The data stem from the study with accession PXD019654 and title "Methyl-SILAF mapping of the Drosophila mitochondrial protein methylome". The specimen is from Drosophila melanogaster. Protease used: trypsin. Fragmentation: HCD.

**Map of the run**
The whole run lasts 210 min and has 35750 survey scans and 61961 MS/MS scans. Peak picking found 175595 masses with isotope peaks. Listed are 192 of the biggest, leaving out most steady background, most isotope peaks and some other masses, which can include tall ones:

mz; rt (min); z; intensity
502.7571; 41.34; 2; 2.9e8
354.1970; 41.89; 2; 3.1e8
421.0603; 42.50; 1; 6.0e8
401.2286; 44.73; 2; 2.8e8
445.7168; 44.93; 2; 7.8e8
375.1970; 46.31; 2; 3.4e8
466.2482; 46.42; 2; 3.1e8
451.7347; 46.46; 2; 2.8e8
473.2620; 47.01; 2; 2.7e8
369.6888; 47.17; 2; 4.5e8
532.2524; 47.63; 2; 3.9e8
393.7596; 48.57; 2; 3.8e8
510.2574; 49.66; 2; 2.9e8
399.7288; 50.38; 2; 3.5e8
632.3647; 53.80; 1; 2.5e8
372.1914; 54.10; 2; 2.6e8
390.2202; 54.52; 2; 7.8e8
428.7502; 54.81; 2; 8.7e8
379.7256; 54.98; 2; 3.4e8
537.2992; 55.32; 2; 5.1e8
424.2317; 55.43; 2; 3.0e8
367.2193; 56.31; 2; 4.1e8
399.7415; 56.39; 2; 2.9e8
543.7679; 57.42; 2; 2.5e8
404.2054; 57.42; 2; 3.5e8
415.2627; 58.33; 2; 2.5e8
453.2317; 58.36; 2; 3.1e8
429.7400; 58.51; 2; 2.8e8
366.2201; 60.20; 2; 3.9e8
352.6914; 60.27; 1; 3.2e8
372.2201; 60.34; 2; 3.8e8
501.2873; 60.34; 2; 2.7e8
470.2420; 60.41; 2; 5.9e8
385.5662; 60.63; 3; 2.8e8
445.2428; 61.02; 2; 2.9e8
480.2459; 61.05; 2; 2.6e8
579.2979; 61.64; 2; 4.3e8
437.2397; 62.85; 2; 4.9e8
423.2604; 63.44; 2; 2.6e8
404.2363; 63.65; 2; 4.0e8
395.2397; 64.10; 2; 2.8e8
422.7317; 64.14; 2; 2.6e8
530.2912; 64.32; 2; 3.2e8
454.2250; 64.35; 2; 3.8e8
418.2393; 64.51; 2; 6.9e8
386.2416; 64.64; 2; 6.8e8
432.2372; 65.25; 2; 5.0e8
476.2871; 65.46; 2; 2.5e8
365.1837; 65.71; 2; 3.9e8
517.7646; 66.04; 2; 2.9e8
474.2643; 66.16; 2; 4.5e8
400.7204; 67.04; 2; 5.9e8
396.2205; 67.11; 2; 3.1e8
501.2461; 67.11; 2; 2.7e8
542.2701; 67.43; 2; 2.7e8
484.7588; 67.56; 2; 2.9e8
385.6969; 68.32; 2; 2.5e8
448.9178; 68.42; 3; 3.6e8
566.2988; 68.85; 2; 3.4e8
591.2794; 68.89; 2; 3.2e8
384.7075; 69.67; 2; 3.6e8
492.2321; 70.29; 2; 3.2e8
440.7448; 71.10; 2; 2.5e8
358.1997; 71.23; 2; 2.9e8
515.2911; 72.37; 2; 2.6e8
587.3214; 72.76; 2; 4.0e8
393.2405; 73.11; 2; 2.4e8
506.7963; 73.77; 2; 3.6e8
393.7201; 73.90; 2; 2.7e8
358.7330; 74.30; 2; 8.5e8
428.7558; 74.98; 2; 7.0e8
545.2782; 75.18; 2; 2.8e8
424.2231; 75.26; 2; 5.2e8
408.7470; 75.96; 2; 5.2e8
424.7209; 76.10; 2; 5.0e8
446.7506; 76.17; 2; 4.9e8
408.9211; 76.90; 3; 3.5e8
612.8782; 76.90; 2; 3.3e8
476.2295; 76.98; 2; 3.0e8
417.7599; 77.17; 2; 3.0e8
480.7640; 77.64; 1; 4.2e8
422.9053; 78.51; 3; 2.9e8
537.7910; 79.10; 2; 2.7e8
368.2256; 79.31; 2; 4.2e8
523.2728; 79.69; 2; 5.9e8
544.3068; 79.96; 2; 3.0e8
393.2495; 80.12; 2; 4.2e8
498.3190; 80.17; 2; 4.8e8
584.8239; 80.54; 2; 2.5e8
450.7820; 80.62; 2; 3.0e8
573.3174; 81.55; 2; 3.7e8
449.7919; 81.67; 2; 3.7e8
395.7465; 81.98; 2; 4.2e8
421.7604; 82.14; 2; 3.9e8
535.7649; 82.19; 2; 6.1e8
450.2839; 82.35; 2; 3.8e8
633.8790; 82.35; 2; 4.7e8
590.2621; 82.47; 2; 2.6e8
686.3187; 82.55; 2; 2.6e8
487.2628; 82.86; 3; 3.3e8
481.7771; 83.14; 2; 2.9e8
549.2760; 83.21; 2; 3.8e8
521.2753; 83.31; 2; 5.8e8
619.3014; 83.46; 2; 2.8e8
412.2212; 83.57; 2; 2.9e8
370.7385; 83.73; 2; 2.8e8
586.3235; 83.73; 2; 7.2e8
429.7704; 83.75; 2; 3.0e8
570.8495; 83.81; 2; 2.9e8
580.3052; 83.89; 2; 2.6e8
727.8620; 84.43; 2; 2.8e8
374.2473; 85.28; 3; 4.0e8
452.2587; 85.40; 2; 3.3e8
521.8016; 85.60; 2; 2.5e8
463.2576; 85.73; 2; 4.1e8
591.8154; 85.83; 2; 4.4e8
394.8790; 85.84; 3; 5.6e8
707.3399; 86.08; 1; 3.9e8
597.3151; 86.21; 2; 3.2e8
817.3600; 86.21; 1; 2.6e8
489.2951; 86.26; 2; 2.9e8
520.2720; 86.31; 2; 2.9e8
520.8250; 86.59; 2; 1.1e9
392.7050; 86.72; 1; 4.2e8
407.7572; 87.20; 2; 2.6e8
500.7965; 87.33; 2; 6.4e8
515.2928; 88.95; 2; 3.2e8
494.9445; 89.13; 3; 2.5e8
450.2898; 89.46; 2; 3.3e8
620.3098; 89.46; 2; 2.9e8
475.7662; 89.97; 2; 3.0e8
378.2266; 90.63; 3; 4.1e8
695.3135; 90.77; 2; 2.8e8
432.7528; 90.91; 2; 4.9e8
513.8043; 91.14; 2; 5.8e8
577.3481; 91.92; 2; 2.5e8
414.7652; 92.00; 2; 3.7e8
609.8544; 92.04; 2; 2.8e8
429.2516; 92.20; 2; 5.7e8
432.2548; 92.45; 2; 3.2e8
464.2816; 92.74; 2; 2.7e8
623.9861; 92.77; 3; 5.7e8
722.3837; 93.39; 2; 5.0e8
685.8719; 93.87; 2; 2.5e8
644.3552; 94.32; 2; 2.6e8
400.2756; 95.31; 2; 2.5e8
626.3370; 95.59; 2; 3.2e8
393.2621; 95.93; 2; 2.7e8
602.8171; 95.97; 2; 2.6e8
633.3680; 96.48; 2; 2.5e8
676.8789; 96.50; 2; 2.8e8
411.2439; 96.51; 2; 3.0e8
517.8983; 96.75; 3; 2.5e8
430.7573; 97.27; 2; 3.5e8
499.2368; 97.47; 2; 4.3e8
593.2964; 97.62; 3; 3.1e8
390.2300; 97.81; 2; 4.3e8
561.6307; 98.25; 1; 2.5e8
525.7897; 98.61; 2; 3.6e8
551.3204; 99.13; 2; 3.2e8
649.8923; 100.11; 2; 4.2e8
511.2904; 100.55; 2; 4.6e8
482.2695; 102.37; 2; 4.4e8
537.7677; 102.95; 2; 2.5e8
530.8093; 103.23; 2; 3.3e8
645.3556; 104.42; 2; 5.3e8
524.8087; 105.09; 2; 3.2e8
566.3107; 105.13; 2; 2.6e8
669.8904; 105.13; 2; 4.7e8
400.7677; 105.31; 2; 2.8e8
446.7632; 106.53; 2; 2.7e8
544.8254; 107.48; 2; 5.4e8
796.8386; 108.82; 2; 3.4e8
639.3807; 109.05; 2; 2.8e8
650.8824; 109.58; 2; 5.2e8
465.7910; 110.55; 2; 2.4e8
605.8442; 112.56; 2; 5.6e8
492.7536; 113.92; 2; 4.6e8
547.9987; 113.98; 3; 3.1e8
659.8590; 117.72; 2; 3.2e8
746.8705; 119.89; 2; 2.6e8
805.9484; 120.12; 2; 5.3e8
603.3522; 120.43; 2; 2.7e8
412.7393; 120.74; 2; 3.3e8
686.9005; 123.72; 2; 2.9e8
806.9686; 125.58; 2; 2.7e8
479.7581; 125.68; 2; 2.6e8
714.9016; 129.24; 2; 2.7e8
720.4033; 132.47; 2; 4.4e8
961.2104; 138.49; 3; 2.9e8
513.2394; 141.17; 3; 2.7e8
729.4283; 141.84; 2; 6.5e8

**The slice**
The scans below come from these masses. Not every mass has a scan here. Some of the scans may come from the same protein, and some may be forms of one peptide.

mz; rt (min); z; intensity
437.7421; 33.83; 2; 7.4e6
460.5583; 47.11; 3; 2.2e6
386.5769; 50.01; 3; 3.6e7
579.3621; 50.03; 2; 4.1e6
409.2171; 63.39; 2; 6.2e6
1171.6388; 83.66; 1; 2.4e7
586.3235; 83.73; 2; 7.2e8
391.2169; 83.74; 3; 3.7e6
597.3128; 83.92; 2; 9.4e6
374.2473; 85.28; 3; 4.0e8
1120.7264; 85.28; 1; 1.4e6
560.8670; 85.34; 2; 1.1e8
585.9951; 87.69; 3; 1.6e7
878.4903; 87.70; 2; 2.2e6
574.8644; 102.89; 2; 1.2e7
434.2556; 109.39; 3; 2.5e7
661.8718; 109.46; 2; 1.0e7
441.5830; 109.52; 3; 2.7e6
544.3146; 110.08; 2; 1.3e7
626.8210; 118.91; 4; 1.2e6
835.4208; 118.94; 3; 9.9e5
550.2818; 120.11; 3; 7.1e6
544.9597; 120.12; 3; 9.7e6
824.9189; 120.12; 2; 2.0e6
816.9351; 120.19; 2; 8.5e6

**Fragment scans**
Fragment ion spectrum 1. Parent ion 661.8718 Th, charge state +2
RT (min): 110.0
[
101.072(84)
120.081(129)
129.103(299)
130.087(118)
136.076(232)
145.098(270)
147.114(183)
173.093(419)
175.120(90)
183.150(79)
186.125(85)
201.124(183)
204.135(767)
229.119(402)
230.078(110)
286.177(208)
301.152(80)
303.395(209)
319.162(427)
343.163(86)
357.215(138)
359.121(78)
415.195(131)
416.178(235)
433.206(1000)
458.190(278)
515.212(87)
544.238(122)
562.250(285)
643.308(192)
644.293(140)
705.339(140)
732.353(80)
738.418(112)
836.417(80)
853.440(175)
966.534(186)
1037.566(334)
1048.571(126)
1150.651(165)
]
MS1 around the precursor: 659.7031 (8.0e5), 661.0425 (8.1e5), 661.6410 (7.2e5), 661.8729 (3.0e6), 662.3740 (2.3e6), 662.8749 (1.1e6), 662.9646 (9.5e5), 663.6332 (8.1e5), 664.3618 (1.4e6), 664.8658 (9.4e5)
Assignments:
147.114  y1 +K
853.440  y7
966.534  y8 +I
1037.566  y9 +A
1150.651  y10 +L
173.093  b2 +TA
286.177  b3 +L
357.215  b4 +A
1048.571  b10
129.103  y1-H2O
130.087  y1-NH3
836.417  y7-NH3
145.098  a2
101.072  imm Q
Best hit: TALAIDTIINQK with a sodium ion in place of a proton (+21.982 Da); the site is not settled (90%)
Source protein: ATP synthase subunit alpha, mitochondrial (blw, P35381)

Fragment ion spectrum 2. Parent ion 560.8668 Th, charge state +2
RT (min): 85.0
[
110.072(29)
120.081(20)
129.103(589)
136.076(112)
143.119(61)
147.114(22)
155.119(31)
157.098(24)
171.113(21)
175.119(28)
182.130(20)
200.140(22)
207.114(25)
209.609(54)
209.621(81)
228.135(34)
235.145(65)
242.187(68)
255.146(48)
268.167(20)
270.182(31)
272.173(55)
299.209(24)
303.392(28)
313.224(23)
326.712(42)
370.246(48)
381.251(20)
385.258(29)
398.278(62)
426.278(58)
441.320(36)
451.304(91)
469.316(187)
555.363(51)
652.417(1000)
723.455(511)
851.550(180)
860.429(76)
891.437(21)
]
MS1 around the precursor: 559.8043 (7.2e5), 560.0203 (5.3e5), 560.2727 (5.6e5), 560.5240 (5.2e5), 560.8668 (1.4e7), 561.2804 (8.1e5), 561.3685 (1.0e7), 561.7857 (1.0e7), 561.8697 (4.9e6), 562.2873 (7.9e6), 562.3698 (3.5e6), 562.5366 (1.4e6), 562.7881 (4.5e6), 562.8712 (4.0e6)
Assignments:
175.119  y1 +R
272.173  y2 +P
385.258  y3 +I
555.363  y5 +GI
652.417  y6 +P
326.712  y6++
723.455  y7 +A
851.550  y8 +K
426.278  y8++
157.098  b2 +VG
270.182  b3 +I
398.278  b4 +K
469.316  b5 +A
255.146  y2-NH3
381.251  b4-NH3
451.304  b5-H2O
129.103  a2
242.187  a3
441.320  a5
143.119  internal-GI-CO
171.113  internal-GI
200.140  internal-KA
268.167  internal-PGI
299.209  internal-GIK
313.224  internal-IKA
370.246  internal-GIKA
Best hit: VGIKAPGIIPR (99%)
Source protein: ATP synthase subunit alpha, mitochondrial (blw, P35381)

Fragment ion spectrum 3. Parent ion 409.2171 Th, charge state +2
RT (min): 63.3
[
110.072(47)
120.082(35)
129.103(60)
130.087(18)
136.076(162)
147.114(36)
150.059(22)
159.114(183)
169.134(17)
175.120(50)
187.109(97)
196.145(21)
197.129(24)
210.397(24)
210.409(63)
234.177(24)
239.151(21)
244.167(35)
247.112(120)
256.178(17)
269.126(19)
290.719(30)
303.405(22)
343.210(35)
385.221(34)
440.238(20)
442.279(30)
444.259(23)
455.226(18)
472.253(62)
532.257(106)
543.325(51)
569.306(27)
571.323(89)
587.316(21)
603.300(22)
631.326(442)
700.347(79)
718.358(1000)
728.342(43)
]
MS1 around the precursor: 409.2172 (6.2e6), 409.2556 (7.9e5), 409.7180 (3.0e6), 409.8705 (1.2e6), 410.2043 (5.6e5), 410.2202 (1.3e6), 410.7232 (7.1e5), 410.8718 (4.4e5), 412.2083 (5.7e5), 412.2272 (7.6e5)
Assignments:
150.059  y1 +M
247.112  y2 +P
532.257  y4 +RE
631.326  y5 +V
718.358  y6 +S
187.109  b2 +VS
442.279  b4 +VR
571.323  b5 +E
700.347  y6-H2O
159.114  a2
543.325  a5
256.178  internal-VR
343.210  internal-SVR
385.221  internal-VRE
472.253  internal-SVRE
Best hit: VSVREPM (99%)
Source protein: ATP synthase subunit alpha, mitochondrial (blw, P35381)

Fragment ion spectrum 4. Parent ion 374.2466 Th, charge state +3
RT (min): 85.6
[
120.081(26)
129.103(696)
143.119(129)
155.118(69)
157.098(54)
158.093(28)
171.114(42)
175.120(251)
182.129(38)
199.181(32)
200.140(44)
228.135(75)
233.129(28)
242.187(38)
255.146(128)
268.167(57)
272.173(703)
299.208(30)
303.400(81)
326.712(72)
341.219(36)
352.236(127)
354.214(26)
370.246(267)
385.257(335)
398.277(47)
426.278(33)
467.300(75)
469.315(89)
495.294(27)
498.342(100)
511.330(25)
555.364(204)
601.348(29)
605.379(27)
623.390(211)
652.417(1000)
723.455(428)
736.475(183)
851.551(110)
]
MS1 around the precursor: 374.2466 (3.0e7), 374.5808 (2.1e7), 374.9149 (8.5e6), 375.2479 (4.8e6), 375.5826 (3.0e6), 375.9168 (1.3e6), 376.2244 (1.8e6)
The same neutral mass as scan 2, at another charge. Recurring here: that scan's y2, y3, y5, y6, y6++, y7, y8 and y8++.
Assignments:
175.120  y1 +R
272.173  y2 +P
385.257  y3 +I
498.342  y4 +I
555.364  y5 +G
652.417  y6 +P
326.712  y6++
723.455  y7 +A
851.551  y8 +K
426.278  y8++
511.330  y10++ +GI
157.098  b2 +VG
398.277  b4 +IK
469.315  b5 +A
623.390  b7 +PG
736.475  b8 +I
158.093  y1-NH3
255.146  y2-NH3
605.379  b7-H2O
129.103  a2
242.187  a3
143.119  internal-GI-CO
171.114  internal-GI
200.140  internal-KA
268.167  internal-PGI
299.208  internal-GIK
354.214  internal-KAPG
370.246  internal-GIKA
Best hit: VGIKAPGIIPR (99%)
Source protein: ATP synthase subunit alpha, mitochondrial (blw, P35381)

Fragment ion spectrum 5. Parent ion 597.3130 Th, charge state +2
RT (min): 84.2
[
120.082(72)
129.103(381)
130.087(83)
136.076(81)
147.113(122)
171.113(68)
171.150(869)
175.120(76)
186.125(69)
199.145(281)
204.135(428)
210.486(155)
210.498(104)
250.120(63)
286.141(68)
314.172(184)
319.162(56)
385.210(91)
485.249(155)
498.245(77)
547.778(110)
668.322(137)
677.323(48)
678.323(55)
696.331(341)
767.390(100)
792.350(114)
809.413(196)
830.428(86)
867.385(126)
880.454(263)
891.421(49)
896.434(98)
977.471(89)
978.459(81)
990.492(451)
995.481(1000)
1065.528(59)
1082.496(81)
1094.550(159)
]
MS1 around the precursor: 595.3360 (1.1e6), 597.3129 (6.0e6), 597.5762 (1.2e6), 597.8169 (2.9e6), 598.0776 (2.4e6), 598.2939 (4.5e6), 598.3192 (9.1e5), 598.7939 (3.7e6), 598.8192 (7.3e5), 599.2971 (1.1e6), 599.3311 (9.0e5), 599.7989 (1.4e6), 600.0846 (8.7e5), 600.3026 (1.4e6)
Assignments: nothing assigned
Best hit: no confident match

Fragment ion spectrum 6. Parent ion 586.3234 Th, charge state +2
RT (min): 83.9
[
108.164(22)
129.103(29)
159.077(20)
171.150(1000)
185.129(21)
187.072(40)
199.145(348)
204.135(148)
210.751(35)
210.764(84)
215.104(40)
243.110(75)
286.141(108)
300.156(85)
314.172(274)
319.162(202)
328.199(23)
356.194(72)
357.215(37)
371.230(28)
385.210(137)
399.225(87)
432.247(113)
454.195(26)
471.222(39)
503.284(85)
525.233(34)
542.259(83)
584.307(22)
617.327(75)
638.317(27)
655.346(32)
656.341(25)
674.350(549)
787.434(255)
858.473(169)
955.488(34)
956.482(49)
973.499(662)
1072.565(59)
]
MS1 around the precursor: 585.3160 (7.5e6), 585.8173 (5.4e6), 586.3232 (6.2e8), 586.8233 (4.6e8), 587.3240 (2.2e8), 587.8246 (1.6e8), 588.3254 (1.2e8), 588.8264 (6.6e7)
Assignments:
204.135  y2 +GK
319.162  y3 +D
432.247  y4 +I
503.284  y5 +A
617.327  y6 +N
674.350  y7 +G
787.434  y8 +L
858.473  y9 +A
973.499  y10 +D
1072.565  y11 +V
199.145  b2 +VV
314.172  b3 +D
385.210  b4 +A
129.103  y1-H2O
656.341  y7-H2O
955.488  y10-H2O
171.150  a2
357.215  a4
159.077  internal-DA-CO
185.129  internal-AL
187.072  internal-DA
215.104  internal-VD
243.110  internal-GNA
286.141  internal-VDA
300.156  internal-DAL
356.194  internal-ALGN
399.225  internal-VDAL
Best hit: VVDALGNAIDGK (99%)
Source protein: ATP synthase subunit alpha, mitochondrial (blw, P35381)

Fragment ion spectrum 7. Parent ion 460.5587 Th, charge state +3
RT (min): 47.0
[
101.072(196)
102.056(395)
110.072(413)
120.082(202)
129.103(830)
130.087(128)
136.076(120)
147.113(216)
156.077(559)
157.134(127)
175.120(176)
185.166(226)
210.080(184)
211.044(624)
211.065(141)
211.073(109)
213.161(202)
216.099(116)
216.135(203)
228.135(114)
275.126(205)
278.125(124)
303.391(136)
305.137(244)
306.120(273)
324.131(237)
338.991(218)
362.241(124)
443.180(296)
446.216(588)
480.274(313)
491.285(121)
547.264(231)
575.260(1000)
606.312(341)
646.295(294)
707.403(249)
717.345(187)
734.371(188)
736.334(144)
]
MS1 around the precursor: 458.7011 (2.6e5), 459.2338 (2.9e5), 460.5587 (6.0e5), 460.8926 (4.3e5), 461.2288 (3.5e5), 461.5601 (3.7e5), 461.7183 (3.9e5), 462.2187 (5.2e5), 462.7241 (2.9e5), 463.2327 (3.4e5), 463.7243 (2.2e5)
Assignments:
147.113  y1 +K
362.241  y3 +SK
491.285  y4 +E
606.312  y5 +D
734.371  y6 +Q
446.216  b3 +[+27.9949]-RFN
575.260  b4 +E
646.295  b5 +A
129.103  y1-H2O
130.087  y1-NH3
717.345  y6-NH3
547.264  a4
101.072  imm Q
102.056  imm E
120.082  imm F
Best hit: [+27.9949]-RFNEAQDESKK (85%); else another sequence or form (15%)
Source protein: ATP synthase subunit alpha, mitochondrial (blw, P35381)

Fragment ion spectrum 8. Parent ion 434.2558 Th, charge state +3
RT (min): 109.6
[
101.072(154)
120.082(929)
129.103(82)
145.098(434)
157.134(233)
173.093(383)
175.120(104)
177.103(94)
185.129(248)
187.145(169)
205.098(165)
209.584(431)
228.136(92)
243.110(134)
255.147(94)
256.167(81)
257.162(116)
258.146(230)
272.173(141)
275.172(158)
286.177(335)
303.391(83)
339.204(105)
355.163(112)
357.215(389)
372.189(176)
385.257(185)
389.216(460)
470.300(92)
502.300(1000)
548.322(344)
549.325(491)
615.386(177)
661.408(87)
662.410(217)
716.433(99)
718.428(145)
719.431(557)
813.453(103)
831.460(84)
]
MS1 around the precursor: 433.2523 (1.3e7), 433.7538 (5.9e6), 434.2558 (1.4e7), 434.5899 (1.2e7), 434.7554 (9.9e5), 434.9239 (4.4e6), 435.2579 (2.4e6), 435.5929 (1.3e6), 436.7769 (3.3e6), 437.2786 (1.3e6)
Against scan 1, the neutral mass is about 21.98 Da lighter. Shared peaks include scan 1's b2, b3 and b4. Moved by the same mass: that scan's y7 to 831.460.
Assignments:
275.172  y2 +QK
389.216  y3 +N
502.300  y4 +I
615.386  y5 +I
716.433  y6 +T
831.460  y7 +D
173.093  b2 +TA
286.177  b3 +L
357.215  b4 +A
470.300  b5 +I
129.103  y1-H2O
257.162  y2-H2O
258.146  y2-NH3
372.189  y3-NH3
813.453  y7-H2O
339.204  b4-H2O
145.098  a2
157.134  internal-AL-CO
185.129  internal-AL
228.136  internal-IN
243.110  internal-NQ
256.167  internal-ALA
101.072  imm Q
Best hit: TALAIDTIINQK (99%)
Source protein: ATP synthase subunit alpha, mitochondrial (blw, P35381)
Further peaks fit a co-eluting peptide: FGLYLPR (2+, m/z 433.25): y1 175.120, b2 205.098, y2 272.173, y3 385.257, y4 548.322, y5 661.408, y6 718.428

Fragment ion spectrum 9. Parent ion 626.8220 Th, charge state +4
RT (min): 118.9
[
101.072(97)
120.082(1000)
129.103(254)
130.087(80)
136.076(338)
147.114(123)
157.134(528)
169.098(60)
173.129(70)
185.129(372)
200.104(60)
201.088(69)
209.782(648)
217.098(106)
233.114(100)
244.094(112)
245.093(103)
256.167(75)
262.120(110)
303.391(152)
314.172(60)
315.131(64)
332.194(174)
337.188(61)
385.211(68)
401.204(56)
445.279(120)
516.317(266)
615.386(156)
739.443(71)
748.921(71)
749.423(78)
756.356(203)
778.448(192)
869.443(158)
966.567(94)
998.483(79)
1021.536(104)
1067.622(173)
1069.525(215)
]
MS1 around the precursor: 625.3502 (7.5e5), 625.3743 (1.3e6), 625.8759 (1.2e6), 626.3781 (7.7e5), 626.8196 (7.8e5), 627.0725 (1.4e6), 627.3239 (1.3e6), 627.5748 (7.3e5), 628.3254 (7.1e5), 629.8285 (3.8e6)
Assignments:
147.114  y1 +K
332.194  y3 +GQ
445.279  y4 +I
516.317  y5 +A
615.386  y6 +V
778.448  y7 +Y
262.120  b2 +FN
129.103  y1-H2O
130.087  y1-NH3
245.093  b2-NH3
315.131  internal-NEA
101.072  imm Q
120.082  imm F
136.076  imm Y
Best hit: FNEAQDESKKLYC[+57.0215]IYVAIGQK (90%)
Source protein: ATP synthase subunit alpha, mitochondrial (blw, P35381)

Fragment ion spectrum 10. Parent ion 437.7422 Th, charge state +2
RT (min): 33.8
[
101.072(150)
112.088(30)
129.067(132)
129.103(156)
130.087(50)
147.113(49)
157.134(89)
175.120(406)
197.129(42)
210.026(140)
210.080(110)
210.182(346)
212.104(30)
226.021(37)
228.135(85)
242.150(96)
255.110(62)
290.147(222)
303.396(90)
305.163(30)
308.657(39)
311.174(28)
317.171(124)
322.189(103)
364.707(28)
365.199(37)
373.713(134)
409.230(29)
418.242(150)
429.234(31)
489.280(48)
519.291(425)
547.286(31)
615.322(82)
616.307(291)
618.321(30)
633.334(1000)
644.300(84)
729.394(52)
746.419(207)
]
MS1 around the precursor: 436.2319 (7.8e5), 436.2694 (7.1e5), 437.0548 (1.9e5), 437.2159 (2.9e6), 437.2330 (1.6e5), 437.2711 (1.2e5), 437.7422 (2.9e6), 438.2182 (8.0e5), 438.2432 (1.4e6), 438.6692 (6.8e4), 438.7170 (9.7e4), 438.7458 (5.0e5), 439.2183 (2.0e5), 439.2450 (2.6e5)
Assignments:
175.120  y1 +R
290.147  y2 +D
418.242  y3 +K
519.291  y4 +T
633.334  y5 +N
317.171  y5++
746.419  y6 +I
373.713  y6++
409.230  y7++ +A
129.067  b2 +GA
242.150  b3 +I
615.322  y5-H2O
616.307  y5-NH3
308.657  y5-NH3++
729.394  y6-NH3
364.707  y6-H2O++
365.199  y6-NH3++
101.072  a2
228.135  internal-IN
112.088  imm R-NH3
Best hit: GAINTKDR (99%)
Source protein: ATP synthase subunit alpha, mitochondrial (blw, P35381)

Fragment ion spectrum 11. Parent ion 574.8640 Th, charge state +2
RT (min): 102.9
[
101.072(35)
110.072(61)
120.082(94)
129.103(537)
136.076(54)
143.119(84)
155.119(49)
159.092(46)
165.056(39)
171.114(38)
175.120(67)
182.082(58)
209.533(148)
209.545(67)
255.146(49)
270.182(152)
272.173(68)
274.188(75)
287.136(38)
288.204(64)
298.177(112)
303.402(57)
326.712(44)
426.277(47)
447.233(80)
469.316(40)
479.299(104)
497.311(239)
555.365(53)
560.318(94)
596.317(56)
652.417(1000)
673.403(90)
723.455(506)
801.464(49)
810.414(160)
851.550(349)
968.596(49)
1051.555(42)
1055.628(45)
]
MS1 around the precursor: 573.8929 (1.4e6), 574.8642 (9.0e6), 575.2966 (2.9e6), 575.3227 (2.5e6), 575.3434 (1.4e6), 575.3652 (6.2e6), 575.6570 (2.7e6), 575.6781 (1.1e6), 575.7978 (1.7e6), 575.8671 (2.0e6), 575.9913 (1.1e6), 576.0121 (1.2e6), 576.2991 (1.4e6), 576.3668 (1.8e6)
Compared with scan 2, this peptide measures about 27.99 Da heavier. The peaks in common include that scan's y1, y2, y5, y6, y6++, y7 and y8. Moved by the same mass: that scan's b3 to 298.177, b4 to 426.277, b5 to 497.311.
Assignments:
175.120  y1 +R
272.173  y2 +P
555.365  y5 +GII
652.417  y6 +P
326.712  y6++
723.455  y7 +A
851.550  y8 +K
298.177  b3 +[+27.9949]-VGI
426.277  b4 +K
497.311  b5 +A
255.146  y2-NH3
479.299  b5-H2O
270.182  a3
469.316  a5
143.119  internal-GI-CO
171.114  internal-GI
Best hit: [+27.9949]-VGIKAPGIIPR (85%); else another sequence or form (15%)
Source protein: ATP synthase subunit alpha, mitochondrial (blw, P35381)

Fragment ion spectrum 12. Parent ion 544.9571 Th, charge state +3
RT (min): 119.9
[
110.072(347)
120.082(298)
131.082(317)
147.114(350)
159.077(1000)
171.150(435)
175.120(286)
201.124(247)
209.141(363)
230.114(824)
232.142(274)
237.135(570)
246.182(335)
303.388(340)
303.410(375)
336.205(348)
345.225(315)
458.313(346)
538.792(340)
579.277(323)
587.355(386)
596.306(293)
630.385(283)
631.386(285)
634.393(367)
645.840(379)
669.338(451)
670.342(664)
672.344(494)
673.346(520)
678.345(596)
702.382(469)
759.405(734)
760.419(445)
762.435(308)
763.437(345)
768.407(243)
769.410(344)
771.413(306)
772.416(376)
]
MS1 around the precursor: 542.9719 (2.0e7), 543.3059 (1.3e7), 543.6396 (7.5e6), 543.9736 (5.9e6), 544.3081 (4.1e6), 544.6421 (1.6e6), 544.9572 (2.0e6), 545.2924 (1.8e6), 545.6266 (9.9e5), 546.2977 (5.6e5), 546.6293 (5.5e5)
Assignments:
175.120  y1 +R
232.142  y2 +G
345.225  y3 +L
458.313  y4 +L
587.355  y5 +E
702.382  y6 +D
759.405  y7 +G
596.306  y11++
645.840  y12++ +V
159.077  b2 +TG
230.114  b3 +A
579.277  b6 +IVD[+21.9819]
678.345  b7 +V
131.082  a2
Best hit: TGAIVDVPVGDELLGR with a sodium ion in place of a proton (+21.982 Da) (unlocalised) (90%)
Source protein: ATP synthase subunit alpha, mitochondrial (blw, P35381)

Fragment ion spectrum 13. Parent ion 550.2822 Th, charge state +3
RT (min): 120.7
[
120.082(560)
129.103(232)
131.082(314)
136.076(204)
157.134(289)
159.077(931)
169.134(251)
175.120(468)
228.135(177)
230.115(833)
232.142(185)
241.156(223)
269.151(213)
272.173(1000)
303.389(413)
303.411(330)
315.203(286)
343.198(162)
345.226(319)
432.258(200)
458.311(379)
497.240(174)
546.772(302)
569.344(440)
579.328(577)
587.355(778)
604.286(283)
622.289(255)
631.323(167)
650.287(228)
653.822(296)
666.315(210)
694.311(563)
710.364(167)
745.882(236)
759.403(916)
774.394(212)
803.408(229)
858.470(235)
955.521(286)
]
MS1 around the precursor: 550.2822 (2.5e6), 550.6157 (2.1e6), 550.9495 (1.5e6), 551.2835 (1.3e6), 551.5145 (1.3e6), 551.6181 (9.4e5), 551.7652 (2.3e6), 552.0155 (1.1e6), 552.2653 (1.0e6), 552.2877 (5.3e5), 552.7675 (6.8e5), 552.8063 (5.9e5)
Against scan 12, this peptide measures about 15.98 Da heavier. The peaks in common include that scan's b2, b3, y1, y2, y3, y4, y5 and y7. Shifted by that mass, divided by the ion's charge: that scan's b7 to 694.311, y11++ to 604.286, y12++ to 653.822.
Assignments:
175.120  y1 +R
232.142  y2 +G
345.226  y3 +L
458.311  y4 +L
587.355  y5 +E
759.403  y7 +GD
858.470  y8 +V
955.521  y9 +P
604.286  y11++ +D[+37.9469]V
653.822  y12++ +V
710.364  y13++ +I
745.882  y14++ +A
774.394  y15++ +G
159.077  b2 +TG
230.115  b3 +A
343.198  b4 +I
694.311  b7 +VD[+37.9469]V
569.344  y5-H2O
131.082  a2
315.203  a4
666.315  a7
Best hit: TGAIVDVPVGDELLGR with a calcium ion in place of two protons (+37.947 Da) (unlocalised) (90%)
Source protein: ATP synthase subunit alpha, mitochondrial (blw, P35381)

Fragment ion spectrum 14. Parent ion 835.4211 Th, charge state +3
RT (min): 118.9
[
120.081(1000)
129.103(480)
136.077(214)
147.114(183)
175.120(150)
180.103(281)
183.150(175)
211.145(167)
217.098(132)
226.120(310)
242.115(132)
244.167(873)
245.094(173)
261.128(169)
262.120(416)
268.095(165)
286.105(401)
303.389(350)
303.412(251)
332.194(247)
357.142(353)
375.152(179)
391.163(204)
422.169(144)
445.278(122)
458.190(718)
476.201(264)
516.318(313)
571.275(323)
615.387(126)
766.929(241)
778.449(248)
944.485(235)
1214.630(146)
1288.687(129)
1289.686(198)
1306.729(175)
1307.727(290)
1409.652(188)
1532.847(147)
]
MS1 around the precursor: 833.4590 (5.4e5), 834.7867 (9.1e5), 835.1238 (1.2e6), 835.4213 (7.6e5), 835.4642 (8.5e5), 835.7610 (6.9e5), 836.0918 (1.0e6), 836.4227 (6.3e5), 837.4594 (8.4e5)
Same neutral mass as scan 9, in a different charge state and at about the same time. Recurring here: scan 9's b2, y1, y3, y4, y5, y6 and y7.
Assignments:
147.114  y1 +K
332.194  y3 +GQ
445.278  y4 +I
516.318  y5 +A
615.387  y6 +V
778.449  y7 +Y
1214.630  y10 +YC[+57.0215]I
262.120  b2 +FN
391.163  b3 +E
129.103  y1-H2O
245.094  b2-NH3
120.081  imm F
136.077  imm Y
Best hit: FNEAQDESKKLYC[+57.0215]IYVAIGQK (90%)
Source protein: ATP synthase subunit alpha, mitochondrial (blw, P35381)

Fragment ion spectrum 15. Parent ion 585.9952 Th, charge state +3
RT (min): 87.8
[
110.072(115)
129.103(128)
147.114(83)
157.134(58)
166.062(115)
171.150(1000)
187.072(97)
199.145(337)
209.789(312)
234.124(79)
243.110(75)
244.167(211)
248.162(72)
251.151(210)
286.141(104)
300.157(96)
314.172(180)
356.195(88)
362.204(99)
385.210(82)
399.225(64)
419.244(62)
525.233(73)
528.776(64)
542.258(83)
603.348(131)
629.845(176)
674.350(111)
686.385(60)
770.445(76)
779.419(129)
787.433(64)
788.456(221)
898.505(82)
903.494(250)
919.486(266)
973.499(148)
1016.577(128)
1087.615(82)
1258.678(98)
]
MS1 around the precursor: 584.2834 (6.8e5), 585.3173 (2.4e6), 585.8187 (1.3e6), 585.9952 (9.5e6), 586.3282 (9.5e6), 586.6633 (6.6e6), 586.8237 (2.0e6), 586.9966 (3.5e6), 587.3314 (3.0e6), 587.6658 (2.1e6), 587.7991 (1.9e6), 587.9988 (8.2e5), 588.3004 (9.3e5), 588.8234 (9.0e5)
Against scan 6, this peptide measures about 584.33 Da heavier. The peaks in common include scan 6's b2, b3 and b4. Moved by the same mass: that scan's y3 to 903.494 (y9 here), y4 to 1016.577 (y10 here), y5 to 1087.615 (y11 here), y7 to 1258.678 (y13 here).
Assignments:
147.114  y1 +K
248.162  y2 +T
362.204  y3 +N
603.348  y6 +GAI
903.494  y9 +DGK
1016.577  y10 +I
1087.615  y11 +A
1258.678  y13 +GN
629.845  y13++
686.385  y14++ +L
779.419  y16++ +DA
199.145  b2 +VV
314.172  b3 +D
385.210  b4 +A
129.103  y1-H2O
171.150  a2
187.072  internal-DA
243.110  internal-GNA
286.141  internal-VDA
300.157  internal-DAL
356.195  internal-ALGN
399.225  internal-VDAL
Best hit: VVDALGNAIDGKGAINTK (99%)
Source protein: ATP synthase subunit alpha, mitochondrial (blw, P35381)

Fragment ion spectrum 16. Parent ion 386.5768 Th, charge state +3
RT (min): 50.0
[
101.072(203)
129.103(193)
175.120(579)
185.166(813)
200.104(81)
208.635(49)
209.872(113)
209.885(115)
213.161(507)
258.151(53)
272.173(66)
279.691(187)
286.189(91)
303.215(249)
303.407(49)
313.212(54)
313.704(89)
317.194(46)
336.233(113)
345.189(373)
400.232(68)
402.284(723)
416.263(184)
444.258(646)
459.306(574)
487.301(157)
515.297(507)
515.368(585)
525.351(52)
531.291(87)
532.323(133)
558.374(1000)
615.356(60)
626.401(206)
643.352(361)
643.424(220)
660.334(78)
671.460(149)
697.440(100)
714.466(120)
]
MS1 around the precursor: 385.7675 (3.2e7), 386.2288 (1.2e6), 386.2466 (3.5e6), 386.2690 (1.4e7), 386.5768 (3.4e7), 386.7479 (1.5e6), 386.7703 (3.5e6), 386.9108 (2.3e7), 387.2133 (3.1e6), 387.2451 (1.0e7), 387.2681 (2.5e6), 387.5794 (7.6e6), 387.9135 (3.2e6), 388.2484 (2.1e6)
Assignments:
175.120  y1 +R
303.215  y2 +K
402.284  y3 +V
515.368  y4 +I
643.424  y5 +Q
714.466  y6 +A
345.189  b3 +RST
444.258  b4 +V
515.297  b5 +A
258.151  b5++
643.352  b6 +Q
286.189  y2-NH3
626.401  y5-NH3
313.704  y5-NH3++
697.440  y6-NH3
317.194  a3
416.263  a4
487.301  a5
615.356  a6
185.166  internal-IV-CO
200.104  internal-AQ
213.161  internal-IV
101.072  imm Q
Best hit: RSTVAQIVKR (99%)
Source protein: ATP synthase subunit alpha, mitochondrial (blw, P35381)

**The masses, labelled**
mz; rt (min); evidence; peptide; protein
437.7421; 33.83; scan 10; GAINTKDR; blw
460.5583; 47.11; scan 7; [+27.9949]-RFNEAQDESKK; blw
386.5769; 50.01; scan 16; RSTVAQIVKR; blw
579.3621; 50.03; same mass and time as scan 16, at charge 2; RSTVAQIVKR; blw
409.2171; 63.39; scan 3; VSVREPM; blw
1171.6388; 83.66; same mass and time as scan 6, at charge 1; VVDALGNAIDGK; blw
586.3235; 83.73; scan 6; VVDALGNAIDGK; blw
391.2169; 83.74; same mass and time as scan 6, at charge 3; VVDALGNAIDGK; blw
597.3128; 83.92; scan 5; no label; -
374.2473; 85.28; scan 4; VGIKAPGIIPR; blw
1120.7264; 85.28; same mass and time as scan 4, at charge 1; VGIKAPGIIPR; blw
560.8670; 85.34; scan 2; VGIKAPGIIPR; blw
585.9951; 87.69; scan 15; VVDALGNAIDGKGAINTK; blw
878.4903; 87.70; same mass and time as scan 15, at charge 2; VVDALGNAIDGKGAINTK; blw
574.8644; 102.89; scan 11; [+27.9949]-VGIKAPGIIPR; blw
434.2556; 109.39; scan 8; TALAIDTIINQK; blw
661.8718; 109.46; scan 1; TALAIDTIINQK plus a sodium ion in place of a proton (+21.982 Da), site not determined; blw
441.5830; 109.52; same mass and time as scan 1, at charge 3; TALAIDTIINQK with a sodium ion in place of a proton (+21.982 Da) (unlocalised); blw
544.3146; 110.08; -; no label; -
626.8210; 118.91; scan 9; FNEAQDESKKLYC[+57.0215]IYVAIGQK; blw
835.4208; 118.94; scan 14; FNEAQDESKKLYC[+57.0215]IYVAIGQK; blw
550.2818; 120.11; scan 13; TGAIVDVPVGDELLGR with a calcium ion in place of two protons (+37.947 Da); the site is not settled; blw
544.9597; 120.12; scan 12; TGAIVDVPVGDELLGR, carrying a sodium ion in place of a proton (+21.982 Da) at an undetermined site; blw
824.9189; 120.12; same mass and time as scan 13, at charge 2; TGAIVDVPVGDELLGR, carrying a calcium ion in place of two protons (+37.947 Da) at an undetermined site; blw
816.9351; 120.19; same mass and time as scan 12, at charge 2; TGAIVDVPVGDELLGR plus a sodium ion in place of a proton (+21.982 Da), site not determined; blw

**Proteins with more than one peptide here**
- Scans 1, 2, 3, 4, 6, 7, 8, 9, 10, 11, 12, 13, 14, 15 and 16: 10 peptides of ATP synthase subunit alpha, mitochondrial (blw, P35381). These scans cover residues 133-168, 171-188 and 218-261 of its 552 residues.